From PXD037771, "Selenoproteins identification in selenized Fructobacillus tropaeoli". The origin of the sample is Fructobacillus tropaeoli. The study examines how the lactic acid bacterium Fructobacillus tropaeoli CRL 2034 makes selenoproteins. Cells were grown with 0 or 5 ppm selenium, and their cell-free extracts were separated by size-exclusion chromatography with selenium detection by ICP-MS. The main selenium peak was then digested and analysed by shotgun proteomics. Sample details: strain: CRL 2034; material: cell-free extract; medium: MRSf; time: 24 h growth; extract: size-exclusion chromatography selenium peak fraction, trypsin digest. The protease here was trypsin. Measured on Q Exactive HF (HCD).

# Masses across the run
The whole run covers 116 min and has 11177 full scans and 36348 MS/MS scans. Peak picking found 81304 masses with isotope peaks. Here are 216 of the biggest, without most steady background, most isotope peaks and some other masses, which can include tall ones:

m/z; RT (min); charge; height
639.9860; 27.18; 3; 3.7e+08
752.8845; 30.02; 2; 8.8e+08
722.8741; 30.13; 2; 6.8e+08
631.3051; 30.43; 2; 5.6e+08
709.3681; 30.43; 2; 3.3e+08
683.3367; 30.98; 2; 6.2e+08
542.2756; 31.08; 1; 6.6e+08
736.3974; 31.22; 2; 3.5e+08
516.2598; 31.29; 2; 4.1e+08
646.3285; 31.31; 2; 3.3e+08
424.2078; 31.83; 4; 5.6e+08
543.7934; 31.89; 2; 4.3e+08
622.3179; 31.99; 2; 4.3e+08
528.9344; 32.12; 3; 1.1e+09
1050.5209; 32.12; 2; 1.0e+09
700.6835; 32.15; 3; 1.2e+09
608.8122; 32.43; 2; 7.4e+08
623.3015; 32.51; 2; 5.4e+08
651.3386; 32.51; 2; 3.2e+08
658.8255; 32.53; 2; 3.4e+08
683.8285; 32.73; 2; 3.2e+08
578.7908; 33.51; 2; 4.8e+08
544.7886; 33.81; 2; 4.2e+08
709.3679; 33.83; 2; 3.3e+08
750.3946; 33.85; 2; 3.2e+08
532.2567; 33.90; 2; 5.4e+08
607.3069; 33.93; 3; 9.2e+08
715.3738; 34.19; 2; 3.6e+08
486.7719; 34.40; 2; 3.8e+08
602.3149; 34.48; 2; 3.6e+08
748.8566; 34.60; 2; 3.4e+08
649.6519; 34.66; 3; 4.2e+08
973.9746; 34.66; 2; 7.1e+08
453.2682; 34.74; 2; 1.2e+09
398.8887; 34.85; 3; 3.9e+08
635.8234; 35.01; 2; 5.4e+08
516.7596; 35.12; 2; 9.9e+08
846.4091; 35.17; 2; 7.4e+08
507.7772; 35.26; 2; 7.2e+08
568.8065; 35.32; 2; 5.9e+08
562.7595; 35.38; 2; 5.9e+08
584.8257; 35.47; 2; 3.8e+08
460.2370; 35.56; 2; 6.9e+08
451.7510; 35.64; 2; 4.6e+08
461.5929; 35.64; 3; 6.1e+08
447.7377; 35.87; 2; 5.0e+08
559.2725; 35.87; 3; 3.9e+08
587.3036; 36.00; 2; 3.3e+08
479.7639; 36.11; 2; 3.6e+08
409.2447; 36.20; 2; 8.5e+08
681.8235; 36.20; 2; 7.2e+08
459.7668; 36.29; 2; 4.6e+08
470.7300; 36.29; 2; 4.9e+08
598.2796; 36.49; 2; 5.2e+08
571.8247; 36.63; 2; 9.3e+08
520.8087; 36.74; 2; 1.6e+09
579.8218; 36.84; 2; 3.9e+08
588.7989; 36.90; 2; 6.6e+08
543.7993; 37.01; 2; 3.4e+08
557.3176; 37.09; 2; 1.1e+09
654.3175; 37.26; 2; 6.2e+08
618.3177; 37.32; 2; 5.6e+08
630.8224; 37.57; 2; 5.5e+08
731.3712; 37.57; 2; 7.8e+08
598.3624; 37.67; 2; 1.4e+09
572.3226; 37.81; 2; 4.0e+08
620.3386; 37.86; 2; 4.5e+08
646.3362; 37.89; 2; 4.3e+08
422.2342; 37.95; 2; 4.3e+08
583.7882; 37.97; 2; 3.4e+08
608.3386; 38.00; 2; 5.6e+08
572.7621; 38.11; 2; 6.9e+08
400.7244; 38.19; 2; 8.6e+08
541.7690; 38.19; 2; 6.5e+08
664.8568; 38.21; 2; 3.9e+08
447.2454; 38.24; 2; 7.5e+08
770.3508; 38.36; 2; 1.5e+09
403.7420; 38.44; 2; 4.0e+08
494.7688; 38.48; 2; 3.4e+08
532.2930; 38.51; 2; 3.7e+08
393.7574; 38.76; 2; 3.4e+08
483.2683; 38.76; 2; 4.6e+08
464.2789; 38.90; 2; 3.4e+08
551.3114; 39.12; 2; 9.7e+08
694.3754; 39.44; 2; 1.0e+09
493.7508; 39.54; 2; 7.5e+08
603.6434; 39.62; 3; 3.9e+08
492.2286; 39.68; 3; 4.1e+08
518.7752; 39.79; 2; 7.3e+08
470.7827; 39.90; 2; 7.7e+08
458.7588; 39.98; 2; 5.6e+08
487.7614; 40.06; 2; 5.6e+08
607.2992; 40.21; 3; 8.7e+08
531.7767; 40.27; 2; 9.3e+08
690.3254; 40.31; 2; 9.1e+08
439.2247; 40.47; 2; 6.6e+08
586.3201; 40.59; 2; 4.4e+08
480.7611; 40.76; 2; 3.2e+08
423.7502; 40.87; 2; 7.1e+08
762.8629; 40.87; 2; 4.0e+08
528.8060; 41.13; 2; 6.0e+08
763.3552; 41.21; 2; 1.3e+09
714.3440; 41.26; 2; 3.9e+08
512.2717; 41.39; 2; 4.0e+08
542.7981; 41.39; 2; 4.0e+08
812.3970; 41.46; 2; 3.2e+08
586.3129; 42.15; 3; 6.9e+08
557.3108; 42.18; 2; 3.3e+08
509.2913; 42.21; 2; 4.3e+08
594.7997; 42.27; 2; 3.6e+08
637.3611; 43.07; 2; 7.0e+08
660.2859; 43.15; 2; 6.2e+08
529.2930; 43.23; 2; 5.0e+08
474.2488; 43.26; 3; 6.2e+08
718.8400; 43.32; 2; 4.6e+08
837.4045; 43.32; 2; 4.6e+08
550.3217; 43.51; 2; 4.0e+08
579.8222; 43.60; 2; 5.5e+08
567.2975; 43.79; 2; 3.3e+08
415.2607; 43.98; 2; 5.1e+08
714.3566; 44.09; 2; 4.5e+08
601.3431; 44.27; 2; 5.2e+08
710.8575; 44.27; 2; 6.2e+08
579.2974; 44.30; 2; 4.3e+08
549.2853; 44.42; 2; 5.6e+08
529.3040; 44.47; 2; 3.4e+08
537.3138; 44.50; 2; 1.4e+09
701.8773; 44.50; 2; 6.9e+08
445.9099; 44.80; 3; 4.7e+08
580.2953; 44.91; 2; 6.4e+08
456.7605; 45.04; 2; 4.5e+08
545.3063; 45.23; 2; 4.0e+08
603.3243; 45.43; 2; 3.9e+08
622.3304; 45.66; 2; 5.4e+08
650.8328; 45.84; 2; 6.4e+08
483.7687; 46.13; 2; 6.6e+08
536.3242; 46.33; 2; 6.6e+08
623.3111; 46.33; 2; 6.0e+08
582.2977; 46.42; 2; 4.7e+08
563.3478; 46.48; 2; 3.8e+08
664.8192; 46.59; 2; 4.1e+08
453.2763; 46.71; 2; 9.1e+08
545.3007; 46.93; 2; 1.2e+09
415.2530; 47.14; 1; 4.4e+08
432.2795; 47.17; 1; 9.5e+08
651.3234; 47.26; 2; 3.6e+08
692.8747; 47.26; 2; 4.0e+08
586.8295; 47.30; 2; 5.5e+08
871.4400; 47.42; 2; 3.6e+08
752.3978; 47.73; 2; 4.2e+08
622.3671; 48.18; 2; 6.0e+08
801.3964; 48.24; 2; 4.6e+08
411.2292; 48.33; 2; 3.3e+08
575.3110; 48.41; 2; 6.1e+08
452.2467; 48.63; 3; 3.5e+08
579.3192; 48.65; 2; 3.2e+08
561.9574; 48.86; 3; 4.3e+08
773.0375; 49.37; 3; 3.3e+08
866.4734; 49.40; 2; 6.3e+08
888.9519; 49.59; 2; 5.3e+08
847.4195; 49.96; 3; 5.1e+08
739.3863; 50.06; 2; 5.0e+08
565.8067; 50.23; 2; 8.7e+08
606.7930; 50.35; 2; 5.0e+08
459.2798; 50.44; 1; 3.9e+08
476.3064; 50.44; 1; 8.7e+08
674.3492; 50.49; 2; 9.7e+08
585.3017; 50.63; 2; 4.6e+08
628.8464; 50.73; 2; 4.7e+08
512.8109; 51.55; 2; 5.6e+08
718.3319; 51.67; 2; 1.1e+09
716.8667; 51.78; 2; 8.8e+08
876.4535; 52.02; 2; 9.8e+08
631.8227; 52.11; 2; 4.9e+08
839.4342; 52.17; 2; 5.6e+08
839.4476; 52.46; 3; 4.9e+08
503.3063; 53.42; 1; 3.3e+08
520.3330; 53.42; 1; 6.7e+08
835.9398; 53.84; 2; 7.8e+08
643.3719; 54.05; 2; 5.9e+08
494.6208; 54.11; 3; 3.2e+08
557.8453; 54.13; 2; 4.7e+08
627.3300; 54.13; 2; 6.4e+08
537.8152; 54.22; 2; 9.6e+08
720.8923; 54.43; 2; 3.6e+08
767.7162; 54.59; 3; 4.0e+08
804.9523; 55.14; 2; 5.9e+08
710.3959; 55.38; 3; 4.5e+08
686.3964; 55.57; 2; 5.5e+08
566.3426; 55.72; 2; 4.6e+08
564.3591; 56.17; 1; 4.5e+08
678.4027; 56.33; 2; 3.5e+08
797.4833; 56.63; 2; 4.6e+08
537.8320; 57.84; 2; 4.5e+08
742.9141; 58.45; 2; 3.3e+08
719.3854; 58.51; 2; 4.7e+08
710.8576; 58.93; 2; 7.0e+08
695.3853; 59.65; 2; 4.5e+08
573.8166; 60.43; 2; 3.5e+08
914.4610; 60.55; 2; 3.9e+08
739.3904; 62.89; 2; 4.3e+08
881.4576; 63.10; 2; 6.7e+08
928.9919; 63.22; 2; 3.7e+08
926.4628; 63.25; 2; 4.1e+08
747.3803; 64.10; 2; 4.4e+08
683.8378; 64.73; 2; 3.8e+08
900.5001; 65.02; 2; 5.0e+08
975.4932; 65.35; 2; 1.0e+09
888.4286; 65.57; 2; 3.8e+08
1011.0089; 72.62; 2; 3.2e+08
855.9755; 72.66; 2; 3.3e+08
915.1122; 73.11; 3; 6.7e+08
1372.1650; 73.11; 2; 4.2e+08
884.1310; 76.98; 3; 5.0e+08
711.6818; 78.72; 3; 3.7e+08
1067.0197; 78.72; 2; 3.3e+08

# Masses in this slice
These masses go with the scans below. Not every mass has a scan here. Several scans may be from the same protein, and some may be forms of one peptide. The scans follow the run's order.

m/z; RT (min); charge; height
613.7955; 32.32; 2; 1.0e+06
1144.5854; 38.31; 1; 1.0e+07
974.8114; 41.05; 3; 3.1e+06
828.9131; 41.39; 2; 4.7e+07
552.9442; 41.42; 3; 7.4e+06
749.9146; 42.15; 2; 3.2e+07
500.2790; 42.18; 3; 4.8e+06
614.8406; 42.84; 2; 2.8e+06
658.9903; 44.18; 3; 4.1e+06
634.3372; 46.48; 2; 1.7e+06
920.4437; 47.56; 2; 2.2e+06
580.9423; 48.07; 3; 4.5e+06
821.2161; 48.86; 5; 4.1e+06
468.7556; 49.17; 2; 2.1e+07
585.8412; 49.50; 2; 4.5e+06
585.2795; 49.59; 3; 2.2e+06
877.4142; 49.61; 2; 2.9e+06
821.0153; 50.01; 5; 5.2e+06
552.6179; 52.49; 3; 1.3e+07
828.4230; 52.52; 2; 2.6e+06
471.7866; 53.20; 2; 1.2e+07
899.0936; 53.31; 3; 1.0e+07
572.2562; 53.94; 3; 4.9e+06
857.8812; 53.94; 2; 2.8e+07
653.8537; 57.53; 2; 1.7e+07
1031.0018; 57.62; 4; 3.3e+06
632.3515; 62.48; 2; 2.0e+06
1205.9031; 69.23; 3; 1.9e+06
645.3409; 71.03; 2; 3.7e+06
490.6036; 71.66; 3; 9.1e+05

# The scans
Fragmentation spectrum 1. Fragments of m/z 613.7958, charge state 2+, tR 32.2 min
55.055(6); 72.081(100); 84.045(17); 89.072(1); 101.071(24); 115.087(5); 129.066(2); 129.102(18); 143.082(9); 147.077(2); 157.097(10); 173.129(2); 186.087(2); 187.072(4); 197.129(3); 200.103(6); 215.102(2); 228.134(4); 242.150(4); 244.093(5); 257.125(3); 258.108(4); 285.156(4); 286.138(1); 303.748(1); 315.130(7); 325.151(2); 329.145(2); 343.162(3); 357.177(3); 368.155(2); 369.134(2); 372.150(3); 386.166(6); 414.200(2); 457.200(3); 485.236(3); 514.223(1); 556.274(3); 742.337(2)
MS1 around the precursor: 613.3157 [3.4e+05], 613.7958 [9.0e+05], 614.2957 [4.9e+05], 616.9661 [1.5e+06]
Fragment annotation: none
Candidates: unknown

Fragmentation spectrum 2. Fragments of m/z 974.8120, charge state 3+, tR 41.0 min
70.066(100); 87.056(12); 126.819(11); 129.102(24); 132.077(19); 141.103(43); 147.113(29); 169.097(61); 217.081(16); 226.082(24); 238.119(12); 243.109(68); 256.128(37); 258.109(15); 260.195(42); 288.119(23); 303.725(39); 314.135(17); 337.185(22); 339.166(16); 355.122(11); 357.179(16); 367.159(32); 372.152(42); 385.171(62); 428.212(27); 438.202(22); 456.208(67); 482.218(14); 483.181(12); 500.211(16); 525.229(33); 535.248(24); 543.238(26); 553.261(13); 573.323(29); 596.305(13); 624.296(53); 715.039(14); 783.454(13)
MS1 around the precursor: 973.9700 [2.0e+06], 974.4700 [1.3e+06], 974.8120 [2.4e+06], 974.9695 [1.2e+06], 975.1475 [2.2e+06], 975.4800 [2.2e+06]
Fragment annotation: P immonium at 70.066; y1-H2O+ at 129.102; a2+ at 141.103; y1+ at 147.113; b2+ at 169.097; internal-SE at 217.081; b3-H2O+ at 238.119; b3+ at 256.128; internal-DAA at 258.109; y2+ at 260.195; internal-ASE at 288.119; internal-PTD at 314.135; b4-H2O+ at 367.159; b4+ at 385.171; a5+ at 428.212; b5-H2O+ at 438.202; b5+ at 456.208; b6-H2O+ at 525.229; b6+ at 543.238; internal-PAPTDA at 553.261; y5+ at 573.323; b7-H2O+ at 624.296; y7+ at 783.454
Candidates:
- PASEASVPAPTDAASQDGTEEKPLPTDIK	0.90
From: Interacts with FtsZ and MinD (DivIVA) (FTRO_0012580, A0A3F3GWU6)

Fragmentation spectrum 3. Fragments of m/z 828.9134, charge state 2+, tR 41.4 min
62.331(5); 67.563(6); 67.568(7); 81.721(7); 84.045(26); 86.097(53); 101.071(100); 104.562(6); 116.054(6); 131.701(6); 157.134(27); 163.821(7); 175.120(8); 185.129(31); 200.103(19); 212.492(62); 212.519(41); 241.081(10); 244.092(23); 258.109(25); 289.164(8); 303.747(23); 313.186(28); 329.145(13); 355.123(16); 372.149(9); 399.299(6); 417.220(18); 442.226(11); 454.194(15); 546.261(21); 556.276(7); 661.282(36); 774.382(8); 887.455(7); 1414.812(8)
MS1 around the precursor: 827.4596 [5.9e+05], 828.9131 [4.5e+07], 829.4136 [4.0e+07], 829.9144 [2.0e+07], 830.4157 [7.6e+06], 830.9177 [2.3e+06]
Fragment annotation: E-H2O immonium at 84.045; L/I immonium at 86.097; Q immonium at 101.071; a2+ at 157.134; y1+ at 175.120; b2+ at 185.129; y2+ at 289.164; b3+ at 313.186; internal-AQE at 329.145; internal-QEN at 372.149; y3+ at 417.220; b4+ at 442.226; y4+ at 546.261; b5+ at 556.276; y5+ at 661.282; y6+ at 774.382; y7+ at 887.455
Candidates:
- LAQENVDLIDEQNR	0.99
From: Interacts with FtsZ and MinD (DivIVA) (FTRO_0012580, A0A3F3GWU6)

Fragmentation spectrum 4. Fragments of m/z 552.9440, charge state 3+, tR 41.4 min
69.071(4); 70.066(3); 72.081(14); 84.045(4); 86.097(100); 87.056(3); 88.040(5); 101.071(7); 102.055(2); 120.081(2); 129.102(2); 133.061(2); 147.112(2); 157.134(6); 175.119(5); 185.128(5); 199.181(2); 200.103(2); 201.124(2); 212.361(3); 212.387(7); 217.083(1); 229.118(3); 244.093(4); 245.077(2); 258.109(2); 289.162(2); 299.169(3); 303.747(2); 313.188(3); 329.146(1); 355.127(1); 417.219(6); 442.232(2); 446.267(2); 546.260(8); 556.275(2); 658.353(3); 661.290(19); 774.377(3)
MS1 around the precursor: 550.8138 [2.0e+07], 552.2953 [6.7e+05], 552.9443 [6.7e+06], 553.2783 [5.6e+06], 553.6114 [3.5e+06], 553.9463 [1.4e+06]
The same neutral mass as scan 3, at another charge and at about the same time. Shared peaks include that scan's b4+, b5+, y1+, y2+, y3+, y4+, y5+ and y6+.
Fragment annotation: V immonium at 72.081; E-H2O immonium at 84.045; L/I immonium at 86.097; N immonium at 87.056; D immonium at 88.040; Q immonium at 101.071; E immonium at 102.055; a2+ at 157.134; y1+ at 175.119; b2+ at 185.128; internal-AQ at 200.103; internal-DL-CO at 201.124; internal-DE-CO at 217.083; internal-DL at 229.118; internal-EN at 244.093; internal-DE at 245.077; internal-QE at 258.109; y2+ at 289.162; b3+ at 313.188; internal-AQE at 329.146; y3+ at 417.219; b4+ at 442.232; y4+ at 546.260; b5+ at 556.275; y5+ at 661.290; y6+ at 774.377
Candidates:
- LAQENVDLIDEQNR	0.99
From: Interacts with FtsZ and MinD (DivIVA) (FTRO_0012580, A0A3F3GWU6)

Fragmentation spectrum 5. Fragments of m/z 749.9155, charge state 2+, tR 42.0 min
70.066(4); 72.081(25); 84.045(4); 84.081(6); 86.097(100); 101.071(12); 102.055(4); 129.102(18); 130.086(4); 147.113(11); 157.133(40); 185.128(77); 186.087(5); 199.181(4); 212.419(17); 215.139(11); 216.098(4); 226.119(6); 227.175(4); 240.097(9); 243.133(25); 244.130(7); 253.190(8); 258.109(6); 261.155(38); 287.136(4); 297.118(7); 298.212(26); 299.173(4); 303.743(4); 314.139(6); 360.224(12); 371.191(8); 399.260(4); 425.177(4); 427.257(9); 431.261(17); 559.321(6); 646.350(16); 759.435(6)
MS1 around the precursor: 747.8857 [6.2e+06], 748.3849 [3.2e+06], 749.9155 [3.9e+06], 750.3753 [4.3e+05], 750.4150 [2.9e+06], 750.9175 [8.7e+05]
Fragment annotation: V immonium at 72.081; E-H2O immonium at 84.045; K-NH3 immonium at 84.081; L/I immonium at 86.097; Q immonium at 101.071; E immonium at 102.055; y1-H2O+ at 129.102; y1-NH3+ at 130.086; y1+ at 147.113; a2+ at 157.133; b2+ at 185.128; internal-QG at 186.087; internal-LL-CO at 199.181; internal-LE-CO at 215.139; internal-SQ at 216.098; internal-LL at 227.175; internal-EQ-H2O at 240.097; internal-LE at 243.133; y2-NH3+ at 244.130; internal-EQ at 258.109; y2+ at 261.155; internal-SQA at 287.136; b3+ at 298.212; internal-GQL at 299.173; y3+ at 360.224; internal-LEQ at 371.191; a4+ at 399.260; b4+ at 427.257; y4+ at 431.261; y5+ at 559.321; y6+ at 646.350; y7+ at 759.435
Candidates:
- ALLEQGQLSQAVNK	0.99
From: Interacts with FtsZ and MinD (DivIVA) (FTRO_0012580, A0A3F3GWU6)

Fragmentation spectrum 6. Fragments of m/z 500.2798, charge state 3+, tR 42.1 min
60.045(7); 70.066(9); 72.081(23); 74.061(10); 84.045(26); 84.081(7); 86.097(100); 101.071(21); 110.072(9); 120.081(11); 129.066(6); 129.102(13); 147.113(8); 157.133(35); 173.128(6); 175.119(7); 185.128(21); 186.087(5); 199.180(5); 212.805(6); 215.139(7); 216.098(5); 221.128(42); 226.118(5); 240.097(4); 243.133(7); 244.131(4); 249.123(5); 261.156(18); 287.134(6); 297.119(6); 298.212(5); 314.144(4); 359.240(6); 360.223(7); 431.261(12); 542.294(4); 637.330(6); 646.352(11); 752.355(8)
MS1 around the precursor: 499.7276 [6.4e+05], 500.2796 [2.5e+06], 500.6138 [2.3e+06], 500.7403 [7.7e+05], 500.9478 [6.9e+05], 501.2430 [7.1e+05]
The same neutral mass as scan 5, in a different charge state and at about the same time. The peaks in common include scan 5's b2+, b3+, y1+, y2+, y3+, y4+ and y6+.
Fragment annotation: S immonium at 60.045; V immonium at 72.081; y1++ at 74.061; E-H2O immonium at 84.045; K-NH3 immonium at 84.081; L/I immonium at 86.097; Q immonium at 101.071; y1-H2O+ at 129.102; y1+ at 147.113; a2+ at 157.133; b2+ at 185.128; internal-QG at 186.087; internal-LE-CO at 215.139; internal-SQ at 216.098; internal-LE at 243.133; y2-NH3+ at 244.131; y2+ at 261.156; internal-SQA at 287.134; b3+ at 298.212; internal-QGQ at 314.144; y3+ at 360.223; y4+ at 431.261; y5-NH3+ at 542.294; y6+ at 646.352
Candidates:
- ALLEQGQLSQAVNK	0.99
From: Interacts with FtsZ and MinD (DivIVA) (FTRO_0012580, A0A3F3GWU6)

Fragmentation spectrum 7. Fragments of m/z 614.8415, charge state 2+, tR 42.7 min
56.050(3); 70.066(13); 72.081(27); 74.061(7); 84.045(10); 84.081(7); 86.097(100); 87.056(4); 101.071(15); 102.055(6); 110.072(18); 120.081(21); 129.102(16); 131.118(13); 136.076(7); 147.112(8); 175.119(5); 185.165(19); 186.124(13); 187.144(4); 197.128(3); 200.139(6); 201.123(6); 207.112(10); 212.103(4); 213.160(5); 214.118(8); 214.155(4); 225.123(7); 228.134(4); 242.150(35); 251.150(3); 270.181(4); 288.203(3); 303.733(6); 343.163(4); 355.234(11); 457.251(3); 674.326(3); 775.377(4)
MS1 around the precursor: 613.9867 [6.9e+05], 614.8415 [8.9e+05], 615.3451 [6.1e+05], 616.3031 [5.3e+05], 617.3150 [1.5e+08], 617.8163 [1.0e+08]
Fragment annotation: P immonium at 70.066; V immonium at 72.081; T immonium at 74.061; Q-NH3 immonium at 84.045; K-NH3 immonium at 84.081; L/I immonium at 86.097; N immonium at 87.056; Q immonium at 101.071; y1-H2O+ at 129.102; y1+ at 147.112; internal-LV-CO at 185.165; y2-H2O+ at 186.124; internal-VT at 201.123; internal-PN at 212.103; internal-LV at 213.160; a2+ at 214.155; b2-NH3+ at 225.123; b2+ at 242.150; b3+ at 355.234; y7+ at 674.326; y8+ at 775.377
Candidates:
- IQLVTGPNMAGK	0.90
From: DNA mismatch repair protein MutS (mutS, A0A3F3HDL0)

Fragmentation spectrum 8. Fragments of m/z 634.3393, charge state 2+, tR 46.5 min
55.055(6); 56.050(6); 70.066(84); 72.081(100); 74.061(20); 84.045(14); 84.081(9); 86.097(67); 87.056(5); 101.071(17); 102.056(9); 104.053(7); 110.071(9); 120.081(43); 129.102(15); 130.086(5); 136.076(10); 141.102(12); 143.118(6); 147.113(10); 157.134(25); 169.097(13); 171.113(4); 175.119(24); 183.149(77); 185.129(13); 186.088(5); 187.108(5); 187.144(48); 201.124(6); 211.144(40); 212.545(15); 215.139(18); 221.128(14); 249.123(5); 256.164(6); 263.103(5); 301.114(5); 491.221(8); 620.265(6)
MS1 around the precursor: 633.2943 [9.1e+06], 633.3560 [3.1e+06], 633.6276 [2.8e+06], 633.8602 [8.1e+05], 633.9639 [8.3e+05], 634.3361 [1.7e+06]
Fragment annotation: none
Candidates: unassigned

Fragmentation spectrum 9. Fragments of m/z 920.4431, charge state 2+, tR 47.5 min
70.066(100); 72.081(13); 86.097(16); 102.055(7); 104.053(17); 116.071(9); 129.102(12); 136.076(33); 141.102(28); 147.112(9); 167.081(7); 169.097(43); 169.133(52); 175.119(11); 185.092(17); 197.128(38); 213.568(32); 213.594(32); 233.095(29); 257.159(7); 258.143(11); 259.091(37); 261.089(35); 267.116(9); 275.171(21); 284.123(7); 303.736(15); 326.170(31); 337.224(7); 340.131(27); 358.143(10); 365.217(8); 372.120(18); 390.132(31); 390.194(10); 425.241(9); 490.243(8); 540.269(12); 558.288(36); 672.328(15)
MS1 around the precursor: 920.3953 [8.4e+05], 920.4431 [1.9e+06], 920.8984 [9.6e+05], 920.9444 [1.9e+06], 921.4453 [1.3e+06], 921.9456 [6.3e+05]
Fragment annotation: P immonium at 70.066; V immonium at 72.081; L/I immonium at 86.097; a1+ at 102.055; M immonium at 104.053; y1-H2O+ at 129.102; internal-PA-CO at 141.102; y1+ at 147.112; internal-PA at 169.097; internal-PV-CO at 169.133; internal-PV at 197.128; a2+ at 233.095; y2-H2O+ at 257.159; y2-NH3+ at 258.143; b2+ at 261.089; y2+ at 275.171; internal-PAD at 284.123; internal-PVE at 326.170; b3-H2O+ at 340.131; b3+ at 358.143; internal-PAPV at 365.217; y3+ at 390.194; internal-PVEV at 425.241; y5-H2O+ at 540.269; y5+ at 558.288; y6+ at 672.328
Candidates:
- EMPAPVEVDSINPADQK	0.90
From: DNA mismatch repair protein MutS (mutS, A0A3F3HDL0)

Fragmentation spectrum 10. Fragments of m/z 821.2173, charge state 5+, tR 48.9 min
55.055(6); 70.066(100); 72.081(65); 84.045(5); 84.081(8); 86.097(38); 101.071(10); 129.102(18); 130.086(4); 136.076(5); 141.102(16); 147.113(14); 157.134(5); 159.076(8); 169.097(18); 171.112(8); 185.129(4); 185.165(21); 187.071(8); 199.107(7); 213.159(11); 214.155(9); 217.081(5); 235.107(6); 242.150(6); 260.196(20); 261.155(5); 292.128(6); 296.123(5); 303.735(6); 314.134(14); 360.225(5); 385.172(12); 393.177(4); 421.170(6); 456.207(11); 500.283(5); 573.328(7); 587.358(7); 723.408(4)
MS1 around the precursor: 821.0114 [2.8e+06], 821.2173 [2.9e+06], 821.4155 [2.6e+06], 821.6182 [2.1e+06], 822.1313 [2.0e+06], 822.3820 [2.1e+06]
Fragment annotation: P immonium at 70.066; V immonium at 72.081; E-H2O immonium at 84.045; K-NH3 immonium at 84.081; L/I immonium at 86.097; Q immonium at 101.071; y1-H2O+ at 129.102; y1-NH3+ at 130.086; internal-PA-CO at 141.102; y1+ at 147.113; internal-AS at 159.076; internal-PA at 169.097; internal-LG at 171.112; a2+ at 185.165; internal-GE at 187.071; internal-PT at 199.107; b2+ at 213.159; internal-SE at 217.081; y2+ at 260.196; internal-PTD-H2O at 296.123; internal-PTD at 314.134; internal-PASE at 385.172; internal-PASEA at 456.207; y5+ at 573.328
Candidates:
- VLGETNHWLKPASEASVPAPTDAASQDGTEEKPLPTDIK isolated at M+2	0.60
From: Interacts with FtsZ and MinD (DivIVA) (FTRO_0012580, A0A3F3GWU6), if the peptide is right

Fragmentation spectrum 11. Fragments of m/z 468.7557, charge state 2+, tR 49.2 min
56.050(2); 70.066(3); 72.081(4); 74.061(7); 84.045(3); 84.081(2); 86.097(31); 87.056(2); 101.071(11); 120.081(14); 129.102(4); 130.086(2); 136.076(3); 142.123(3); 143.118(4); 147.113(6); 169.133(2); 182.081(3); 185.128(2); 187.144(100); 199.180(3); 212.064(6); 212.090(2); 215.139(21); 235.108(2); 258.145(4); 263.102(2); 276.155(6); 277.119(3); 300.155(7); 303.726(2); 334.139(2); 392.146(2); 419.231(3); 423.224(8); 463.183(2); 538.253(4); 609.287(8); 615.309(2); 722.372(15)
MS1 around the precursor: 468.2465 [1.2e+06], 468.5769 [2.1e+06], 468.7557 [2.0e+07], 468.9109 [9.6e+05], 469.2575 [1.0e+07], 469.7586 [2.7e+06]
Fragment annotation: a1+ at 74.061; E-H2O immonium at 84.045; K-NH3 immonium at 84.081; L/I immonium at 86.097; F immonium at 120.081; y1-H2O+ at 129.102; y1-NH3+ at 130.086; y1+ at 147.113; internal-LA at 185.128; a2+ at 187.144; b2+ at 215.139; internal-DF-CO at 235.108; y2-H2O+ at 258.145; internal-DF at 263.102; y2+ at 276.155; internal-FE at 277.119; internal-LAD at 300.155; internal-ADF at 334.139; internal-DFE at 392.146; y3+ at 423.224; internal-ADFE at 463.183; y4+ at 538.253; y5+ at 609.287; y6+ at 722.372
Candidates:
- TLLADFEK	0.99
From: Interacts with FtsZ and MinD (DivIVA) (FTRO_0012580, A0A3F3GWU6)

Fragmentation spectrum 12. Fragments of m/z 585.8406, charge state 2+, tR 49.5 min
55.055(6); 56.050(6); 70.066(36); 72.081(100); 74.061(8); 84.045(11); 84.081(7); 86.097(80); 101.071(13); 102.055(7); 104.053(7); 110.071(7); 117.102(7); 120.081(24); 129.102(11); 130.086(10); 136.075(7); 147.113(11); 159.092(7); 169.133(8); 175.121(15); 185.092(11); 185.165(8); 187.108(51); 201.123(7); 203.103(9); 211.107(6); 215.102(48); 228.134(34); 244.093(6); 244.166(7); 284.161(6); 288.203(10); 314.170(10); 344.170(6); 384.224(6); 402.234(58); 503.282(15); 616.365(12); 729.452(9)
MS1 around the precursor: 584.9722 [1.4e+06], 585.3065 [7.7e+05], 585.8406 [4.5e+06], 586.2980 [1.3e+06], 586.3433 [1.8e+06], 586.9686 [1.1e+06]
Fragment annotation: P immonium at 70.066; V immonium at 72.081; T immonium at 74.061; Q-NH3 immonium at 84.045; K-NH3 immonium at 84.081; L/I immonium at 86.097; Q immonium at 101.071; y1-H2O+ at 129.102; y1-NH3+ at 130.086; y1+ at 147.113; a2+ at 187.108; b2+ at 215.102; internal-VQ at 228.134; b3+ at 314.170; y4-H2O+ at 384.224; y4+ at 402.234; y5+ at 503.282; y6+ at 616.365; y7+ at 729.452
Candidates:
- DVVQLITPGTK	0.99
From: DNA mismatch repair protein MutS (mutS, A0A3F3HDL0)

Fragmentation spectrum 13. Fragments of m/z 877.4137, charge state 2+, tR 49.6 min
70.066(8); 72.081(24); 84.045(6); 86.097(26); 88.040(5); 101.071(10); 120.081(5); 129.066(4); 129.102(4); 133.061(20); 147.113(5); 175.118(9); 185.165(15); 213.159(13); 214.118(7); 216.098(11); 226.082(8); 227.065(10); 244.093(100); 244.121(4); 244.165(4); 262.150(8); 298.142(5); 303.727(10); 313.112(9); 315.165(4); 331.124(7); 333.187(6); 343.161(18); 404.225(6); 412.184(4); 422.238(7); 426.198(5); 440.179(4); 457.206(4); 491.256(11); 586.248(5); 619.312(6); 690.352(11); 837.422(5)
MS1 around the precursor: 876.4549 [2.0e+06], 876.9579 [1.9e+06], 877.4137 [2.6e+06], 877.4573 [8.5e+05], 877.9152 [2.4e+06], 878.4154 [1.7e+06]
Fragment annotation: V immonium at 72.081; E-H2O immonium at 84.045; L/I immonium at 86.097; a1+ at 88.040; Q immonium at 101.071; F immonium at 120.081; y1+ at 175.118; internal-VN at 214.118; a2+ at 216.098; b2-H2O+ at 226.082; b2-NH3+ at 227.065; b2+ at 244.093; y2+ at 262.150; internal-NES-H2O at 313.112; a3+ at 315.165; internal-NES at 331.124; y3+ at 333.187; b3+ at 343.161; y4+ at 404.225; b4-NH3+ at 440.179; b4+ at 457.206; y5+ at 491.256; b5+ at 586.248; y6+ at 619.312; y7+ at 690.352; y8+ at 837.422
Candidates:
- DQVNESIMFAQSAASR	0.99
From: Interacts with FtsZ and MinD (DivIVA) (FTRO_0012580, A0A3F3GWU6)

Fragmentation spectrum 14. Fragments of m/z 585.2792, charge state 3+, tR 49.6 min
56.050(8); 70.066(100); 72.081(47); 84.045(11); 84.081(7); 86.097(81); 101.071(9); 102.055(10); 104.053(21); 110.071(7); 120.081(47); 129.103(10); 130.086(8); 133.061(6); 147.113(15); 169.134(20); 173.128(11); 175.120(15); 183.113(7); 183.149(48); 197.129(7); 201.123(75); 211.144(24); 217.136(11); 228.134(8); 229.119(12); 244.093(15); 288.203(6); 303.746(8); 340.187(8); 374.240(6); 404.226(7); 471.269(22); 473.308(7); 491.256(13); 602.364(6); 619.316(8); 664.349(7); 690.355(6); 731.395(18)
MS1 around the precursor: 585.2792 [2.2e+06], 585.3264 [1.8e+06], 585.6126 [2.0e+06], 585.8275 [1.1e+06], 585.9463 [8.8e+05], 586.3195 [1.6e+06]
Same neutral mass as scan 13, at another charge and at about the same time. Shared peaks include that scan's b2+, y1+, y4+, y5+, y6+ and y7+.
Fragment annotation: V immonium at 72.081; E-H2O immonium at 84.045; L/I immonium at 86.097; Q immonium at 101.071; E immonium at 102.055; M immonium at 104.053; F immonium at 120.081; y1+ at 175.120; b2+ at 244.093; y4+ at 404.226; y5+ at 491.256; y6+ at 619.316; y7+ at 690.355
Candidates:
- DQVNESIMFAQSAASR	0.90
From: Interacts with FtsZ and MinD (DivIVA) (FTRO_0012580, A0A3F3GWU6)

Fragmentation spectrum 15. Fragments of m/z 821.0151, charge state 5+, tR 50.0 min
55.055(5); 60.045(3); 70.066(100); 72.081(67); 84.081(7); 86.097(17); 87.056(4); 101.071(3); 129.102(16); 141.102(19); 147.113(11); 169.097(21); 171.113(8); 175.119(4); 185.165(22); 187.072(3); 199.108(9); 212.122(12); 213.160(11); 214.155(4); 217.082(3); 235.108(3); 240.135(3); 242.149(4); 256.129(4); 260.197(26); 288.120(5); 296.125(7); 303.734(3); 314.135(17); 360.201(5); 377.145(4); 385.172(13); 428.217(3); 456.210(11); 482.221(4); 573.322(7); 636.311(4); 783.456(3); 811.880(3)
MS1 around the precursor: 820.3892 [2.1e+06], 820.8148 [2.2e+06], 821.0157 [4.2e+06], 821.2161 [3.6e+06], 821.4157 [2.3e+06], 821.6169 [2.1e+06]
Fragment annotation: S immonium at 60.045; P immonium at 70.066; V immonium at 72.081; K-NH3 immonium at 84.081; L/I immonium at 86.097; N immonium at 87.056; Q immonium at 101.071; y1-H2O+ at 129.102; internal-PA-CO at 141.102; y1+ at 147.113; internal-PA at 169.097; internal-LG at 171.113; a2+ at 185.165; internal-GE at 187.072; internal-PT at 199.108; b2+ at 213.160; internal-SE at 217.082; internal-PAS at 256.129; y2+ at 260.197; internal-GET at 288.120; internal-PTD-H2O at 296.125; internal-PTD at 314.135; internal-PASE at 385.172; internal-PASEA at 456.210; internal-PAPTD at 482.221; y5+ at 573.322; y7+ at 783.456
Candidates:
- VLGETNHWLKPASEASVPAPTDAASQDGTEEKPLPTDIK isolated at M+1	0.55
From: Interacts with FtsZ and MinD (DivIVA) (FTRO_0012580, A0A3F3GWU6), if the peptide is right

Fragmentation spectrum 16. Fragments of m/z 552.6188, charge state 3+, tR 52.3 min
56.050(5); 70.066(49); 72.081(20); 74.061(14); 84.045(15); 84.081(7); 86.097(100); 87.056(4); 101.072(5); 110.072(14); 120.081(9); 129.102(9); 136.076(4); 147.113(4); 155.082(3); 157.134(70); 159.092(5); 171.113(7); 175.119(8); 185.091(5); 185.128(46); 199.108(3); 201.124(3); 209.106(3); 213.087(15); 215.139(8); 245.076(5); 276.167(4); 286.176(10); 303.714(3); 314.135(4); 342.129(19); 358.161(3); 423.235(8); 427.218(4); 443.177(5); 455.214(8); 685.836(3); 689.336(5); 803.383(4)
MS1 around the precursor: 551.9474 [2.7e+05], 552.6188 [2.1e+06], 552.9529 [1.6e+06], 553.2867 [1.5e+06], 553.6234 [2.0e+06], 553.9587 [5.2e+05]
Fragment annotation: P immonium at 70.066; T immonium at 74.061; E-H2O immonium at 84.045; L/I immonium at 86.097; N immonium at 87.056; H immonium at 110.072; F immonium at 120.081; a2+ at 157.134; internal-TP-CO at 171.113; y1+ at 175.119; internal-PD-CO at 185.091; b2+ at 185.128; internal-TP at 199.108; internal-PD at 213.087; internal-LT at 215.139; internal-DE at 245.076; y2+ at 276.167; b3+ at 286.176; internal-TPD at 314.135; internal-PDE at 342.129; internal-DEI at 358.161; y3+ at 423.235; internal-LTPD at 427.218; internal-TPDE at 443.177; internal-PDEI at 455.214; y11++ at 685.836; y5+ at 689.336; y6+ at 803.383
Candidates:
- ALTPDEILNHEFTR	0.99
From: Interacts with FtsZ and MinD (DivIVA) (FTRO_0012580, A0A3F3GWU6)

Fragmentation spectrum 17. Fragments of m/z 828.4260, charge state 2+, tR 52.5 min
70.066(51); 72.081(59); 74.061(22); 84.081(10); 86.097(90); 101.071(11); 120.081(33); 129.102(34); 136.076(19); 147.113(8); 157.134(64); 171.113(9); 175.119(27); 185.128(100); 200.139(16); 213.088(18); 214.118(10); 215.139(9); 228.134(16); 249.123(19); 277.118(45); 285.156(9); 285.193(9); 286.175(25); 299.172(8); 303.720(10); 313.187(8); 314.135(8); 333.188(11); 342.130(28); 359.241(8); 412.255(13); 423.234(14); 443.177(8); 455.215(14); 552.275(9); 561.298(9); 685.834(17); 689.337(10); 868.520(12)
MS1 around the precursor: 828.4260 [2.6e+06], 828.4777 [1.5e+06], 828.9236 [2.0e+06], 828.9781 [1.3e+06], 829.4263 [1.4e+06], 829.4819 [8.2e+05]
The same neutral mass as scan 16, in a different charge state and at about the same time. Shared peaks include that scan's b2+, b3+, y1+, y3+, y5+ and y11++.
Fragment annotation: P immonium at 70.066; T immonium at 74.061; L/I immonium at 86.097; F immonium at 120.081; a2+ at 157.134; y1+ at 175.119; b2+ at 185.128; internal-LN-CO at 200.139; internal-PD at 213.088; internal-LT at 215.139; internal-LN at 228.134; internal-FT at 249.123; internal-EF at 277.118; b3+ at 286.175; internal-TPD at 314.135; internal-PDE at 342.130; y3+ at 423.234; internal-TPDE at 443.177; internal-PDEI at 455.215; y4+ at 552.275; y11++ at 685.834; y5+ at 689.337
Candidates:
- ALTPDEILNHEFTR	0.90
From: Interacts with FtsZ and MinD (DivIVA) (FTRO_0012580, A0A3F3GWU6)

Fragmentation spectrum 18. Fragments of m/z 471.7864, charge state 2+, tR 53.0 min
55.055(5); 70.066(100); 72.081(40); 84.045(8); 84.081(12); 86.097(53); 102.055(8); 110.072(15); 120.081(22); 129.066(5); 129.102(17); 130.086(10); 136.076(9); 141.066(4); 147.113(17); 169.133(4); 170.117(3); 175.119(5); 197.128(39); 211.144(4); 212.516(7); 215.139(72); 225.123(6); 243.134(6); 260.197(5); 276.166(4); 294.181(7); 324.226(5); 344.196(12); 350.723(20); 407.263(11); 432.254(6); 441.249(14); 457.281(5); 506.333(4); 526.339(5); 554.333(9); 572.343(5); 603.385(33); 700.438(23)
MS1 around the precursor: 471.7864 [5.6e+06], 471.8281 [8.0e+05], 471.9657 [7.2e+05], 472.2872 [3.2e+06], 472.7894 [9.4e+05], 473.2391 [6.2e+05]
Fragment annotation: P immonium at 70.066; V immonium at 72.081; E-H2O immonium at 84.045; K-NH3 immonium at 84.081; L/I immonium at 86.097; a1+ at 102.055; F immonium at 120.081; y1-H2O+ at 129.102; y1-NH3+ at 130.086; y1+ at 147.113; internal-PV-CO at 169.133; internal-PV at 197.128; internal-LP at 211.144; a2+ at 215.139; b2-H2O+ at 225.123; b2+ at 243.134; y2+ at 260.197; internal-PPV at 294.181; internal-PVF at 344.196; y6++ at 350.723; y3+ at 407.263; internal-PPVF at 441.249; internal-PVFL at 457.281; y4+ at 506.333; internal-PPVFL at 554.333; y5+ at 603.385; y6+ at 700.438
Candidates:
- ELPPVFLK	0.99
From: L-asparagine transporter or related permease (AnsP) (R53137_KAKDMLNK_01300, A0ABM9MZA9)

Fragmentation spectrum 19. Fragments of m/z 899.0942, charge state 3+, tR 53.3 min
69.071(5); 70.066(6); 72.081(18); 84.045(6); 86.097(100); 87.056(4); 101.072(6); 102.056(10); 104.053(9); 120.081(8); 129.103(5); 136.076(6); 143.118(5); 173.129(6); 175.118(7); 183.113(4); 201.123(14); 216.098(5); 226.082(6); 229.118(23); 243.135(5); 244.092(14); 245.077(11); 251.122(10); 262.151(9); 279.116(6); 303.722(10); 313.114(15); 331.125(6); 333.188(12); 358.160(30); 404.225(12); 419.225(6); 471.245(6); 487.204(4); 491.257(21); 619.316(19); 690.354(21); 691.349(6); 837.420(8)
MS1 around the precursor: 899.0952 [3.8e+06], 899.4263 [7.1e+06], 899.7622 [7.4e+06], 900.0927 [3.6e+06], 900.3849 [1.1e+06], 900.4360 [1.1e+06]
Relative to scan 14, the neutral mass is about 941.45 Da heavier. Recurring here: scan 14's y1+, y4+, y5+, y6+ and y7+.
Fragment annotation: V immonium at 72.081; E-H2O immonium at 84.045; L/I immonium at 86.097; N immonium at 87.056; Q immonium at 101.072; E immonium at 102.056; M immonium at 104.053; F immonium at 120.081; y1+ at 175.118; a2+ at 201.123; internal-QS at 216.098; b2+ at 229.118; internal-EL at 243.135; internal-DQ at 244.092; internal-DE at 245.077; internal-MF-CO at 251.122; y2+ at 262.151; internal-MF at 279.116; internal-NES-H2O at 313.114; internal-NES at 331.125; y3+ at 333.188; b3+ at 358.160; y4+ at 404.225; b4+ at 471.245; internal-DELE at 487.204; y5+ at 491.257; y6+ at 619.316; y7+ at 690.354; y8+ at 837.420
Candidates:
- IDELEGERDQVNESIMFAQSAASR	0.90
From: Interacts with FtsZ and MinD (DivIVA) (FTRO_0012580, A0A3F3GWU6)

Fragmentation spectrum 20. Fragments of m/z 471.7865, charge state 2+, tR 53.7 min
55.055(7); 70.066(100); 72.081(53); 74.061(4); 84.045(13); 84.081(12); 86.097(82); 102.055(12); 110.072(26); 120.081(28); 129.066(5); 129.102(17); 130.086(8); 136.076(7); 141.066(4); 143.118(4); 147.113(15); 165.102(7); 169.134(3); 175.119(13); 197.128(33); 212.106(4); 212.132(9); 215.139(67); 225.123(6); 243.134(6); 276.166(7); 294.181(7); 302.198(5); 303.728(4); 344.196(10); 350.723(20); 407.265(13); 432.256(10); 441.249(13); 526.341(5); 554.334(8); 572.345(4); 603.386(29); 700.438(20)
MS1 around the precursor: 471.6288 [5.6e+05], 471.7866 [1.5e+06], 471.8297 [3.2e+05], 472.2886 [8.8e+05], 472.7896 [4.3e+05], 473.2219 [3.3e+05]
The same precursor as scan 18. Recurring here: scan 18's b2+, y1+, y3+, y5+, y6+ and y6++.
Fragment annotation: P immonium at 70.066; V immonium at 72.081; E-H2O immonium at 84.045; K-NH3 immonium at 84.081; L/I immonium at 86.097; a1+ at 102.055; F immonium at 120.081; y1-H2O+ at 129.102; y1-NH3+ at 130.086; y1+ at 147.113; internal-PV-CO at 169.134; internal-PV at 197.128; a2+ at 215.139; b2-H2O+ at 225.123; b2+ at 243.134; internal-PPV at 294.181; y5++ at 302.198; internal-PVF at 344.196; y6++ at 350.723; y3+ at 407.265; internal-PPVF at 441.249; internal-PPVFL at 554.334; y5+ at 603.386; y6+ at 700.438
Candidates:
- ELPPVFLK	0.95
From: L-asparagine transporter or related permease (AnsP) (R53137_KAKDMLNK_01300, A0ABM9MZA9)

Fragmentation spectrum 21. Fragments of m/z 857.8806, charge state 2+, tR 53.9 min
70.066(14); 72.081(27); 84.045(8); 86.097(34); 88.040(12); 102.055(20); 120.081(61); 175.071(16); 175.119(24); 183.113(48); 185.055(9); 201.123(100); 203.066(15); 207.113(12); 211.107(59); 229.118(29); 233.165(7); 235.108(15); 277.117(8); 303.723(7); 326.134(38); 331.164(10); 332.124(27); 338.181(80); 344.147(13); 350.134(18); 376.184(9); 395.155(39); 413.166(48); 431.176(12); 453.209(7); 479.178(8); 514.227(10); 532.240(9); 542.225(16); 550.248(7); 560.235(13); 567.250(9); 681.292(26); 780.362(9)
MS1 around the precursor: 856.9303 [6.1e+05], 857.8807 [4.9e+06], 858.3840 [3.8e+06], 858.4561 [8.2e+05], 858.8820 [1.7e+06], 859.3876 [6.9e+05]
Fragment annotation: V immonium at 72.081; E-H2O immonium at 84.045; L/I immonium at 86.097; D immonium at 88.040; a1+ at 102.055; F immonium at 120.081; internal-DS-CO at 175.071; y1+ at 175.119; internal-DS-H2O at 185.055; a2+ at 201.123; internal-DS at 203.066; internal-SF-CO at 207.113; b2-H2O+ at 211.107; b2+ at 229.118; internal-SF at 235.108; b3-H2O+ at 326.134; internal-DSF-H2O at 332.124; y2+ at 338.181; b3+ at 344.147; internal-DSF at 350.134; internal-FLD at 376.184; b4-H2O+ at 413.166; b4+ at 431.176; y3+ at 453.209; b5-H2O+ at 560.235; y4+ at 567.250; y5+ at 681.292; y6+ at 780.362
Candidates:
- EVDSFLDEVNNDYR	0.99
From: Interacts with FtsZ and MinD (DivIVA) (FTRO_0012580, A0A3F3GWU6)

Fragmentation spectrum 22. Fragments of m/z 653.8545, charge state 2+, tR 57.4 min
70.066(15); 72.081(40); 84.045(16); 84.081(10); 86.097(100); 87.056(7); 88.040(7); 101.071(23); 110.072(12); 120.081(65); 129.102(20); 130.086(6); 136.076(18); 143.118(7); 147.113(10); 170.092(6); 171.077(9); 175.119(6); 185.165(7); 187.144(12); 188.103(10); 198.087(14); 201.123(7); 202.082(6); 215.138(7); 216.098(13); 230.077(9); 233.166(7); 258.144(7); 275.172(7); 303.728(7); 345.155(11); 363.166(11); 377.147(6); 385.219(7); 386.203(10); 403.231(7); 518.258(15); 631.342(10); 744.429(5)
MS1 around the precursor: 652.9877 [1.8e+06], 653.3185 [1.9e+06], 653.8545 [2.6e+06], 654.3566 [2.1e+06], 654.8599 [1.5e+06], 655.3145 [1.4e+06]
Fragment annotation: Q-NH3 immonium at 84.045; K-NH3 immonium at 84.081; L/I immonium at 86.097; D immonium at 88.040; a1+ at 101.071; F immonium at 120.081; y1-H2O+ at 129.102; y1-NH3+ at 130.086; y1+ at 147.113; a2+ at 188.103; b2-H2O+ at 198.087; internal-LS at 201.123; b2+ at 216.098; y2-NH3+ at 258.144; y2+ at 275.172; b3-H2O+ at 345.155; b3+ at 363.166; y3-H2O+ at 385.219; y3-NH3+ at 386.203; y3+ at 403.231; y4+ at 518.258; y5+ at 631.342; y6+ at 744.429
Candidates:
- QSFLSLIDQQK	0.99
From: Interacts with FtsZ and MinD (DivIVA) (FTRO_0012580, A0A3F3GWU6)

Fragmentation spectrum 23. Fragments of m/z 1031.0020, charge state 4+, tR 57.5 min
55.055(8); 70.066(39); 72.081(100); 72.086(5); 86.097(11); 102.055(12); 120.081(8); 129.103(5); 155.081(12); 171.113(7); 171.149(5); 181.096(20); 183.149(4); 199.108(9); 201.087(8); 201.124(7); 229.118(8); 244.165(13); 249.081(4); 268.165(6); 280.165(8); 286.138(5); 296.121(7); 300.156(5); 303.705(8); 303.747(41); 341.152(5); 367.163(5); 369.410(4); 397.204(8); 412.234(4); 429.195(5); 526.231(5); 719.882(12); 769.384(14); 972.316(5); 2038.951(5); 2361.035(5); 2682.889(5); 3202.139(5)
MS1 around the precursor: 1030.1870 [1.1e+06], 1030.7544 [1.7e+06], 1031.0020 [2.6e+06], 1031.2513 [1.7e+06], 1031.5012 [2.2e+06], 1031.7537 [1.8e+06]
Fragment annotation: P immonium at 70.066; V immonium at 72.081; L/I immonium at 86.097; E immonium at 102.055; F immonium at 120.081; y1-H2O+ at 129.103; b2+ at 155.081; internal-VA at 171.113; internal-PT-H2O at 181.096; internal-PT at 199.108; internal-AE at 201.087; internal-TV at 201.124; internal-VE at 229.118; y2+ at 244.165; b3+ at 268.165; internal-VAD at 286.138; internal-VEA at 300.156; b4+ at 397.204; internal-EVEA at 429.195; y7+ at 769.384
Candidates:
- GPIEPSEGEEKPAESETVEVEAEVADPTVVVFPENGQPK isolated at M+1	0.60
From: Interacts with FtsZ and MinD (DivIVA) (FTRO_0012580, A0A3F3GWU6), if the peptide is right

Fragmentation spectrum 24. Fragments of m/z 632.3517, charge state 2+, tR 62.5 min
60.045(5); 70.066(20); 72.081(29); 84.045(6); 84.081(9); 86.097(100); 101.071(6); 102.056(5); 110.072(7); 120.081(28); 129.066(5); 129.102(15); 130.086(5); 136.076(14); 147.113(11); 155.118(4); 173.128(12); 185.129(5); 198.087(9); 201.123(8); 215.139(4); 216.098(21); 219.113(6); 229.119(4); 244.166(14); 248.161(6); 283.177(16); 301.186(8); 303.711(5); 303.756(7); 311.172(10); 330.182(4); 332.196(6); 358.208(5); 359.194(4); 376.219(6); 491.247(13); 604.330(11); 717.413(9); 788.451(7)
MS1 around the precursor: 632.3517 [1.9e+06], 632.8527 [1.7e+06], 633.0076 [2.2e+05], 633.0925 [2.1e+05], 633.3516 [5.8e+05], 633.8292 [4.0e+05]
Fragment annotation: S immonium at 60.045; Q-NH3 immonium at 84.045; K-NH3 immonium at 84.081; L/I immonium at 86.097; a2+ at 101.071; F immonium at 120.081; b2+ at 129.066; y1-H2O+ at 129.102; y1-NH3+ at 130.086; y1+ at 147.113; internal-SL-CO at 173.128; internal-AL at 185.129; b3-H2O+ at 198.087; internal-SL at 201.123; b3+ at 216.098; internal-FA at 219.113; internal-LD at 229.119; y2+ at 248.161; b4-H2O+ at 311.172; internal-LFA at 332.196; y3-H2O+ at 358.208; y3-NH3+ at 359.194; y3+ at 376.219; y4+ at 491.247; y5+ at 604.330; y6+ at 717.413; y7+ at 788.451
Candidates:
- AGSLFALLDQTK	0.99
From: DNA mismatch repair protein MutS (mutS, A0A3F3HDL0)

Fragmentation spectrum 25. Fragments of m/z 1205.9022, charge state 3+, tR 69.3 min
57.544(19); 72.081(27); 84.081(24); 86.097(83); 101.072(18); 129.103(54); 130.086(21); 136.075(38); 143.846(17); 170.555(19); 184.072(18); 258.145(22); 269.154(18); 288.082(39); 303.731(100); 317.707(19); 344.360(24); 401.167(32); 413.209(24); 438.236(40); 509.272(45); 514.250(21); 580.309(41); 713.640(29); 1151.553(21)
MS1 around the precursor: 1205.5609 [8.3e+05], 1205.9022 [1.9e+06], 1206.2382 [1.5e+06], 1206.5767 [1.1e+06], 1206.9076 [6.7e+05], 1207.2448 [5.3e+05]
Fragment annotation: V immonium at 72.081; K-NH3 immonium at 84.081; L/I immonium at 86.097; Q immonium at 101.072; y1-H2O+ at 129.103; y1-NH3+ at 130.086; Y immonium at 136.075; y2-NH3+ at 258.145; b3+ at 288.082; b4+ at 401.167; y3+ at 438.236; y4+ at 509.272; b5+ at 514.250; y5+ at 580.309
Candidates:
- DGDLIKPGYDDLVDSYNQALADNQDWLAAYQK isolated at M+1	0.50
From: DNA mismatch repair protein MutS (mutS, A0A3F3HDL0), if the peptide is right

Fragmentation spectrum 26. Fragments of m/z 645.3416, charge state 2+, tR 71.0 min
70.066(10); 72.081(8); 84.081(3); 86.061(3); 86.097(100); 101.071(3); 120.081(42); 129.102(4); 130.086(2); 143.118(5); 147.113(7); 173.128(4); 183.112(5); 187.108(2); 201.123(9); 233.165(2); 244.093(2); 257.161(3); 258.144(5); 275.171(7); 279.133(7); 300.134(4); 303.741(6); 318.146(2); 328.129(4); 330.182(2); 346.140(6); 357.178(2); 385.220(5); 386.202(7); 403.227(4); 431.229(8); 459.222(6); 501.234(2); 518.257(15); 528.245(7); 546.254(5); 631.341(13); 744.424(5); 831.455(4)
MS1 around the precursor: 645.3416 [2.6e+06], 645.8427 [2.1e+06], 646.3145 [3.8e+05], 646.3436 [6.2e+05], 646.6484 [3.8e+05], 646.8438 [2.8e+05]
Against scan 22, the neutral mass is about 17.03 Da lighter. Recurring here: scan 22's y1+, y2+, y3+, y4+, y5+ and y6+. Shifted by that mass: scan 22's b3+ to 346.140.
Fragment annotation: K-NH3 immonium at 84.081; L/I immonium at 86.097; Q immonium at 101.071; F immonium at 120.081; y1-H2O+ at 129.102; y1-NH3+ at 130.086; y1+ at 147.113; internal-LS-CO at 173.128; internal-LS-H2O at 183.112; internal-LS at 201.123; internal-DQ at 244.093; y2-H2O+ at 257.161; y2-NH3+ at 258.144; y2+ at 275.171; a3+ at 318.146; b3-H2O+ at 328.129; b3+ at 346.140; internal-IDQ at 357.178; y3-H2O+ at 385.220; y3-NH3+ at 386.202; y3+ at 403.227; a4+ at 431.229; b4+ at 459.222; y4-NH3+ at 501.234; y4+ at 518.257; b5-H2O+ at 528.245; b5+ at 546.254; y5+ at 631.341; y6+ at 744.424; y7+ at 831.455
Candidates:
- (-17.03)-QSFLSLIDQQK	0.99
From: Interacts with FtsZ and MinD (DivIVA) (FTRO_0012580, A0A3F3GWU6)

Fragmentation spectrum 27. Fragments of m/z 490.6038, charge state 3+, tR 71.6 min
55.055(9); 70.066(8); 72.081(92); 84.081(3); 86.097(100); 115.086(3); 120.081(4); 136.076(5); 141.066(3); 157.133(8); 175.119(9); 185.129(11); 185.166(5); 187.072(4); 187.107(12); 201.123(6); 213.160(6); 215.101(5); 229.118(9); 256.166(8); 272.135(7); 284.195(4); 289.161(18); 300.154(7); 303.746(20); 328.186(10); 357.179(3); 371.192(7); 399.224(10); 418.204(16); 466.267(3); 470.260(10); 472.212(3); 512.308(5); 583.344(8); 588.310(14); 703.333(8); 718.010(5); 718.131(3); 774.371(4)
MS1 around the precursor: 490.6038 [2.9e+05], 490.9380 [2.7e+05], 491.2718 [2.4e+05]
Fragment annotation: V immonium at 72.081; L/I immonium at 86.097; internal-LA-CO at 157.133; y1+ at 175.119; internal-LA at 185.129; internal-VL-CO at 185.166; internal-AD at 187.072; internal-DV-CO at 187.107; a2+ at 201.123; internal-VL at 213.160; internal-DV at 215.101; b2+ at 229.118; internal-LAA at 256.166; y2-NH3+ at 272.135; internal-VLA at 284.195; y2+ at 289.161; internal-LAD at 300.154; b3+ at 328.186; internal-ADVA at 357.179; internal-ALAD at 371.192; internal-DVLA at 399.224; y3+ at 418.204; y4-NH3+ at 472.212; b5+ at 512.308; b6+ at 583.344; y5+ at 588.310; y6+ at 703.333; y7+ at 774.371
Candidates:
- LDVLAALADVAENR	0.99
From: DNA mismatch repair protein MutS (mutS, A0A3F3HDL0)

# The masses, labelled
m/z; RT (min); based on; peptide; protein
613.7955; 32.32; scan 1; unknown; -
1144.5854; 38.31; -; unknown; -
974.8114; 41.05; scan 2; PASEASVPAPTDAASQDGTEEKPLPTDIK; Interacts with FtsZ and MinD (DivIVA) (A0A3F3GWU6)
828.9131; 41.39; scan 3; LAQENVDLIDEQNR; Interacts with FtsZ and MinD (DivIVA) (A0A3F3GWU6)
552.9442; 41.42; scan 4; LAQENVDLIDEQNR; Interacts with FtsZ and MinD (DivIVA) (A0A3F3GWU6)
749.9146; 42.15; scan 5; ALLEQGQLSQAVNK; Interacts with FtsZ and MinD (DivIVA) (A0A3F3GWU6)
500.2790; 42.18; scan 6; ALLEQGQLSQAVNK; Interacts with FtsZ and MinD (DivIVA) (A0A3F3GWU6)
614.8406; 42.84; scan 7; IQLVTGPNMAGK; mutS
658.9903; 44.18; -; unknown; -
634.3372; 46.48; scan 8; unknown; -
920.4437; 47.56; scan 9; EMPAPVEVDSINPADQK; mutS
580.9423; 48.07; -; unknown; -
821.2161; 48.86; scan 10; VLGETNHWLKPASEASVPAPTDAASQDGTEEKPLPTDIK isolated at M+2 (uncertain); Interacts with FtsZ and MinD (DivIVA) (A0A3F3GWU6), if the peptide is right
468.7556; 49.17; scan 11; TLLADFEK; Interacts with FtsZ and MinD (DivIVA) (A0A3F3GWU6)
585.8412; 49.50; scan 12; DVVQLITPGTK; mutS
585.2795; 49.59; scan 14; DQVNESIMFAQSAASR; Interacts with FtsZ and MinD (DivIVA) (A0A3F3GWU6)
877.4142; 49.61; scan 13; DQVNESIMFAQSAASR; Interacts with FtsZ and MinD (DivIVA) (A0A3F3GWU6)
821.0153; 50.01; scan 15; VLGETNHWLKPASEASVPAPTDAASQDGTEEKPLPTDIK isolated at M+1 (uncertain); Interacts with FtsZ and MinD (DivIVA) (A0A3F3GWU6), if the peptide is right
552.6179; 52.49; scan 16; ALTPDEILNHEFTR; Interacts with FtsZ and MinD (DivIVA) (A0A3F3GWU6)
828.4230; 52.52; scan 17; ALTPDEILNHEFTR; Interacts with FtsZ and MinD (DivIVA) (A0A3F3GWU6)
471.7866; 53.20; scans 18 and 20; ELPPVFLK; L-asparagine transporter or related permease (AnsP) (A0ABM9MZA9)
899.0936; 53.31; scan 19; IDELEGERDQVNESIMFAQSAASR; Interacts with FtsZ and MinD (DivIVA) (A0A3F3GWU6)
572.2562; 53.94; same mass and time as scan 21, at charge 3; EVDSFLDEVNNDYR; Interacts with FtsZ and MinD (DivIVA) (A0A3F3GWU6)
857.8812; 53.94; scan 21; EVDSFLDEVNNDYR; Interacts with FtsZ and MinD (DivIVA) (A0A3F3GWU6)
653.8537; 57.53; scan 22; QSFLSLIDQQK; Interacts with FtsZ and MinD (DivIVA) (A0A3F3GWU6)
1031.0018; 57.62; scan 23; GPIEPSEGEEKPAESETVEVEAEVADPTVVVFPENGQPK isolated at M+1 (uncertain); Interacts with FtsZ and MinD (DivIVA) (A0A3F3GWU6), if the peptide is right
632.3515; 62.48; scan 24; AGSLFALLDQTK; mutS
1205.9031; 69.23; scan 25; DGDLIKPGYDDLVDSYNQALADNQDWLAAYQK isolated at M+1 (uncertain); mutS, if the peptide is right
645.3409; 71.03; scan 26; (-17.03)-QSFLSLIDQQK; Interacts with FtsZ and MinD (DivIVA) (A0A3F3GWU6)
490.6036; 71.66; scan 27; LDVLAALADVAENR; mutS

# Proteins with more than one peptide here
- Scans 2, 3, 4, 5, 6, 11, 13, 14, 16, 17, 19, 21, 22 and 26: 9 peptides of Interacts with FtsZ and MinD (DivIVA) (FTRO_0012580, A0A3F3GWU6). These scans cover residues 2-15, 25-46, 58-81, 119-132, 142-166 and 186-214 of its 260 residues. Scans 10, 15 and 23 may belong here too.
- Scans 7, 9, 12, 24 and 27: 5 peptides of DNA mismatch repair protein MutS (mutS, A0A3F3HDL0). These scans cover residues 105-115, 286-297, 555-568, 615-626 and 862-878 of its 911 residues. Scan 25 may belong here too.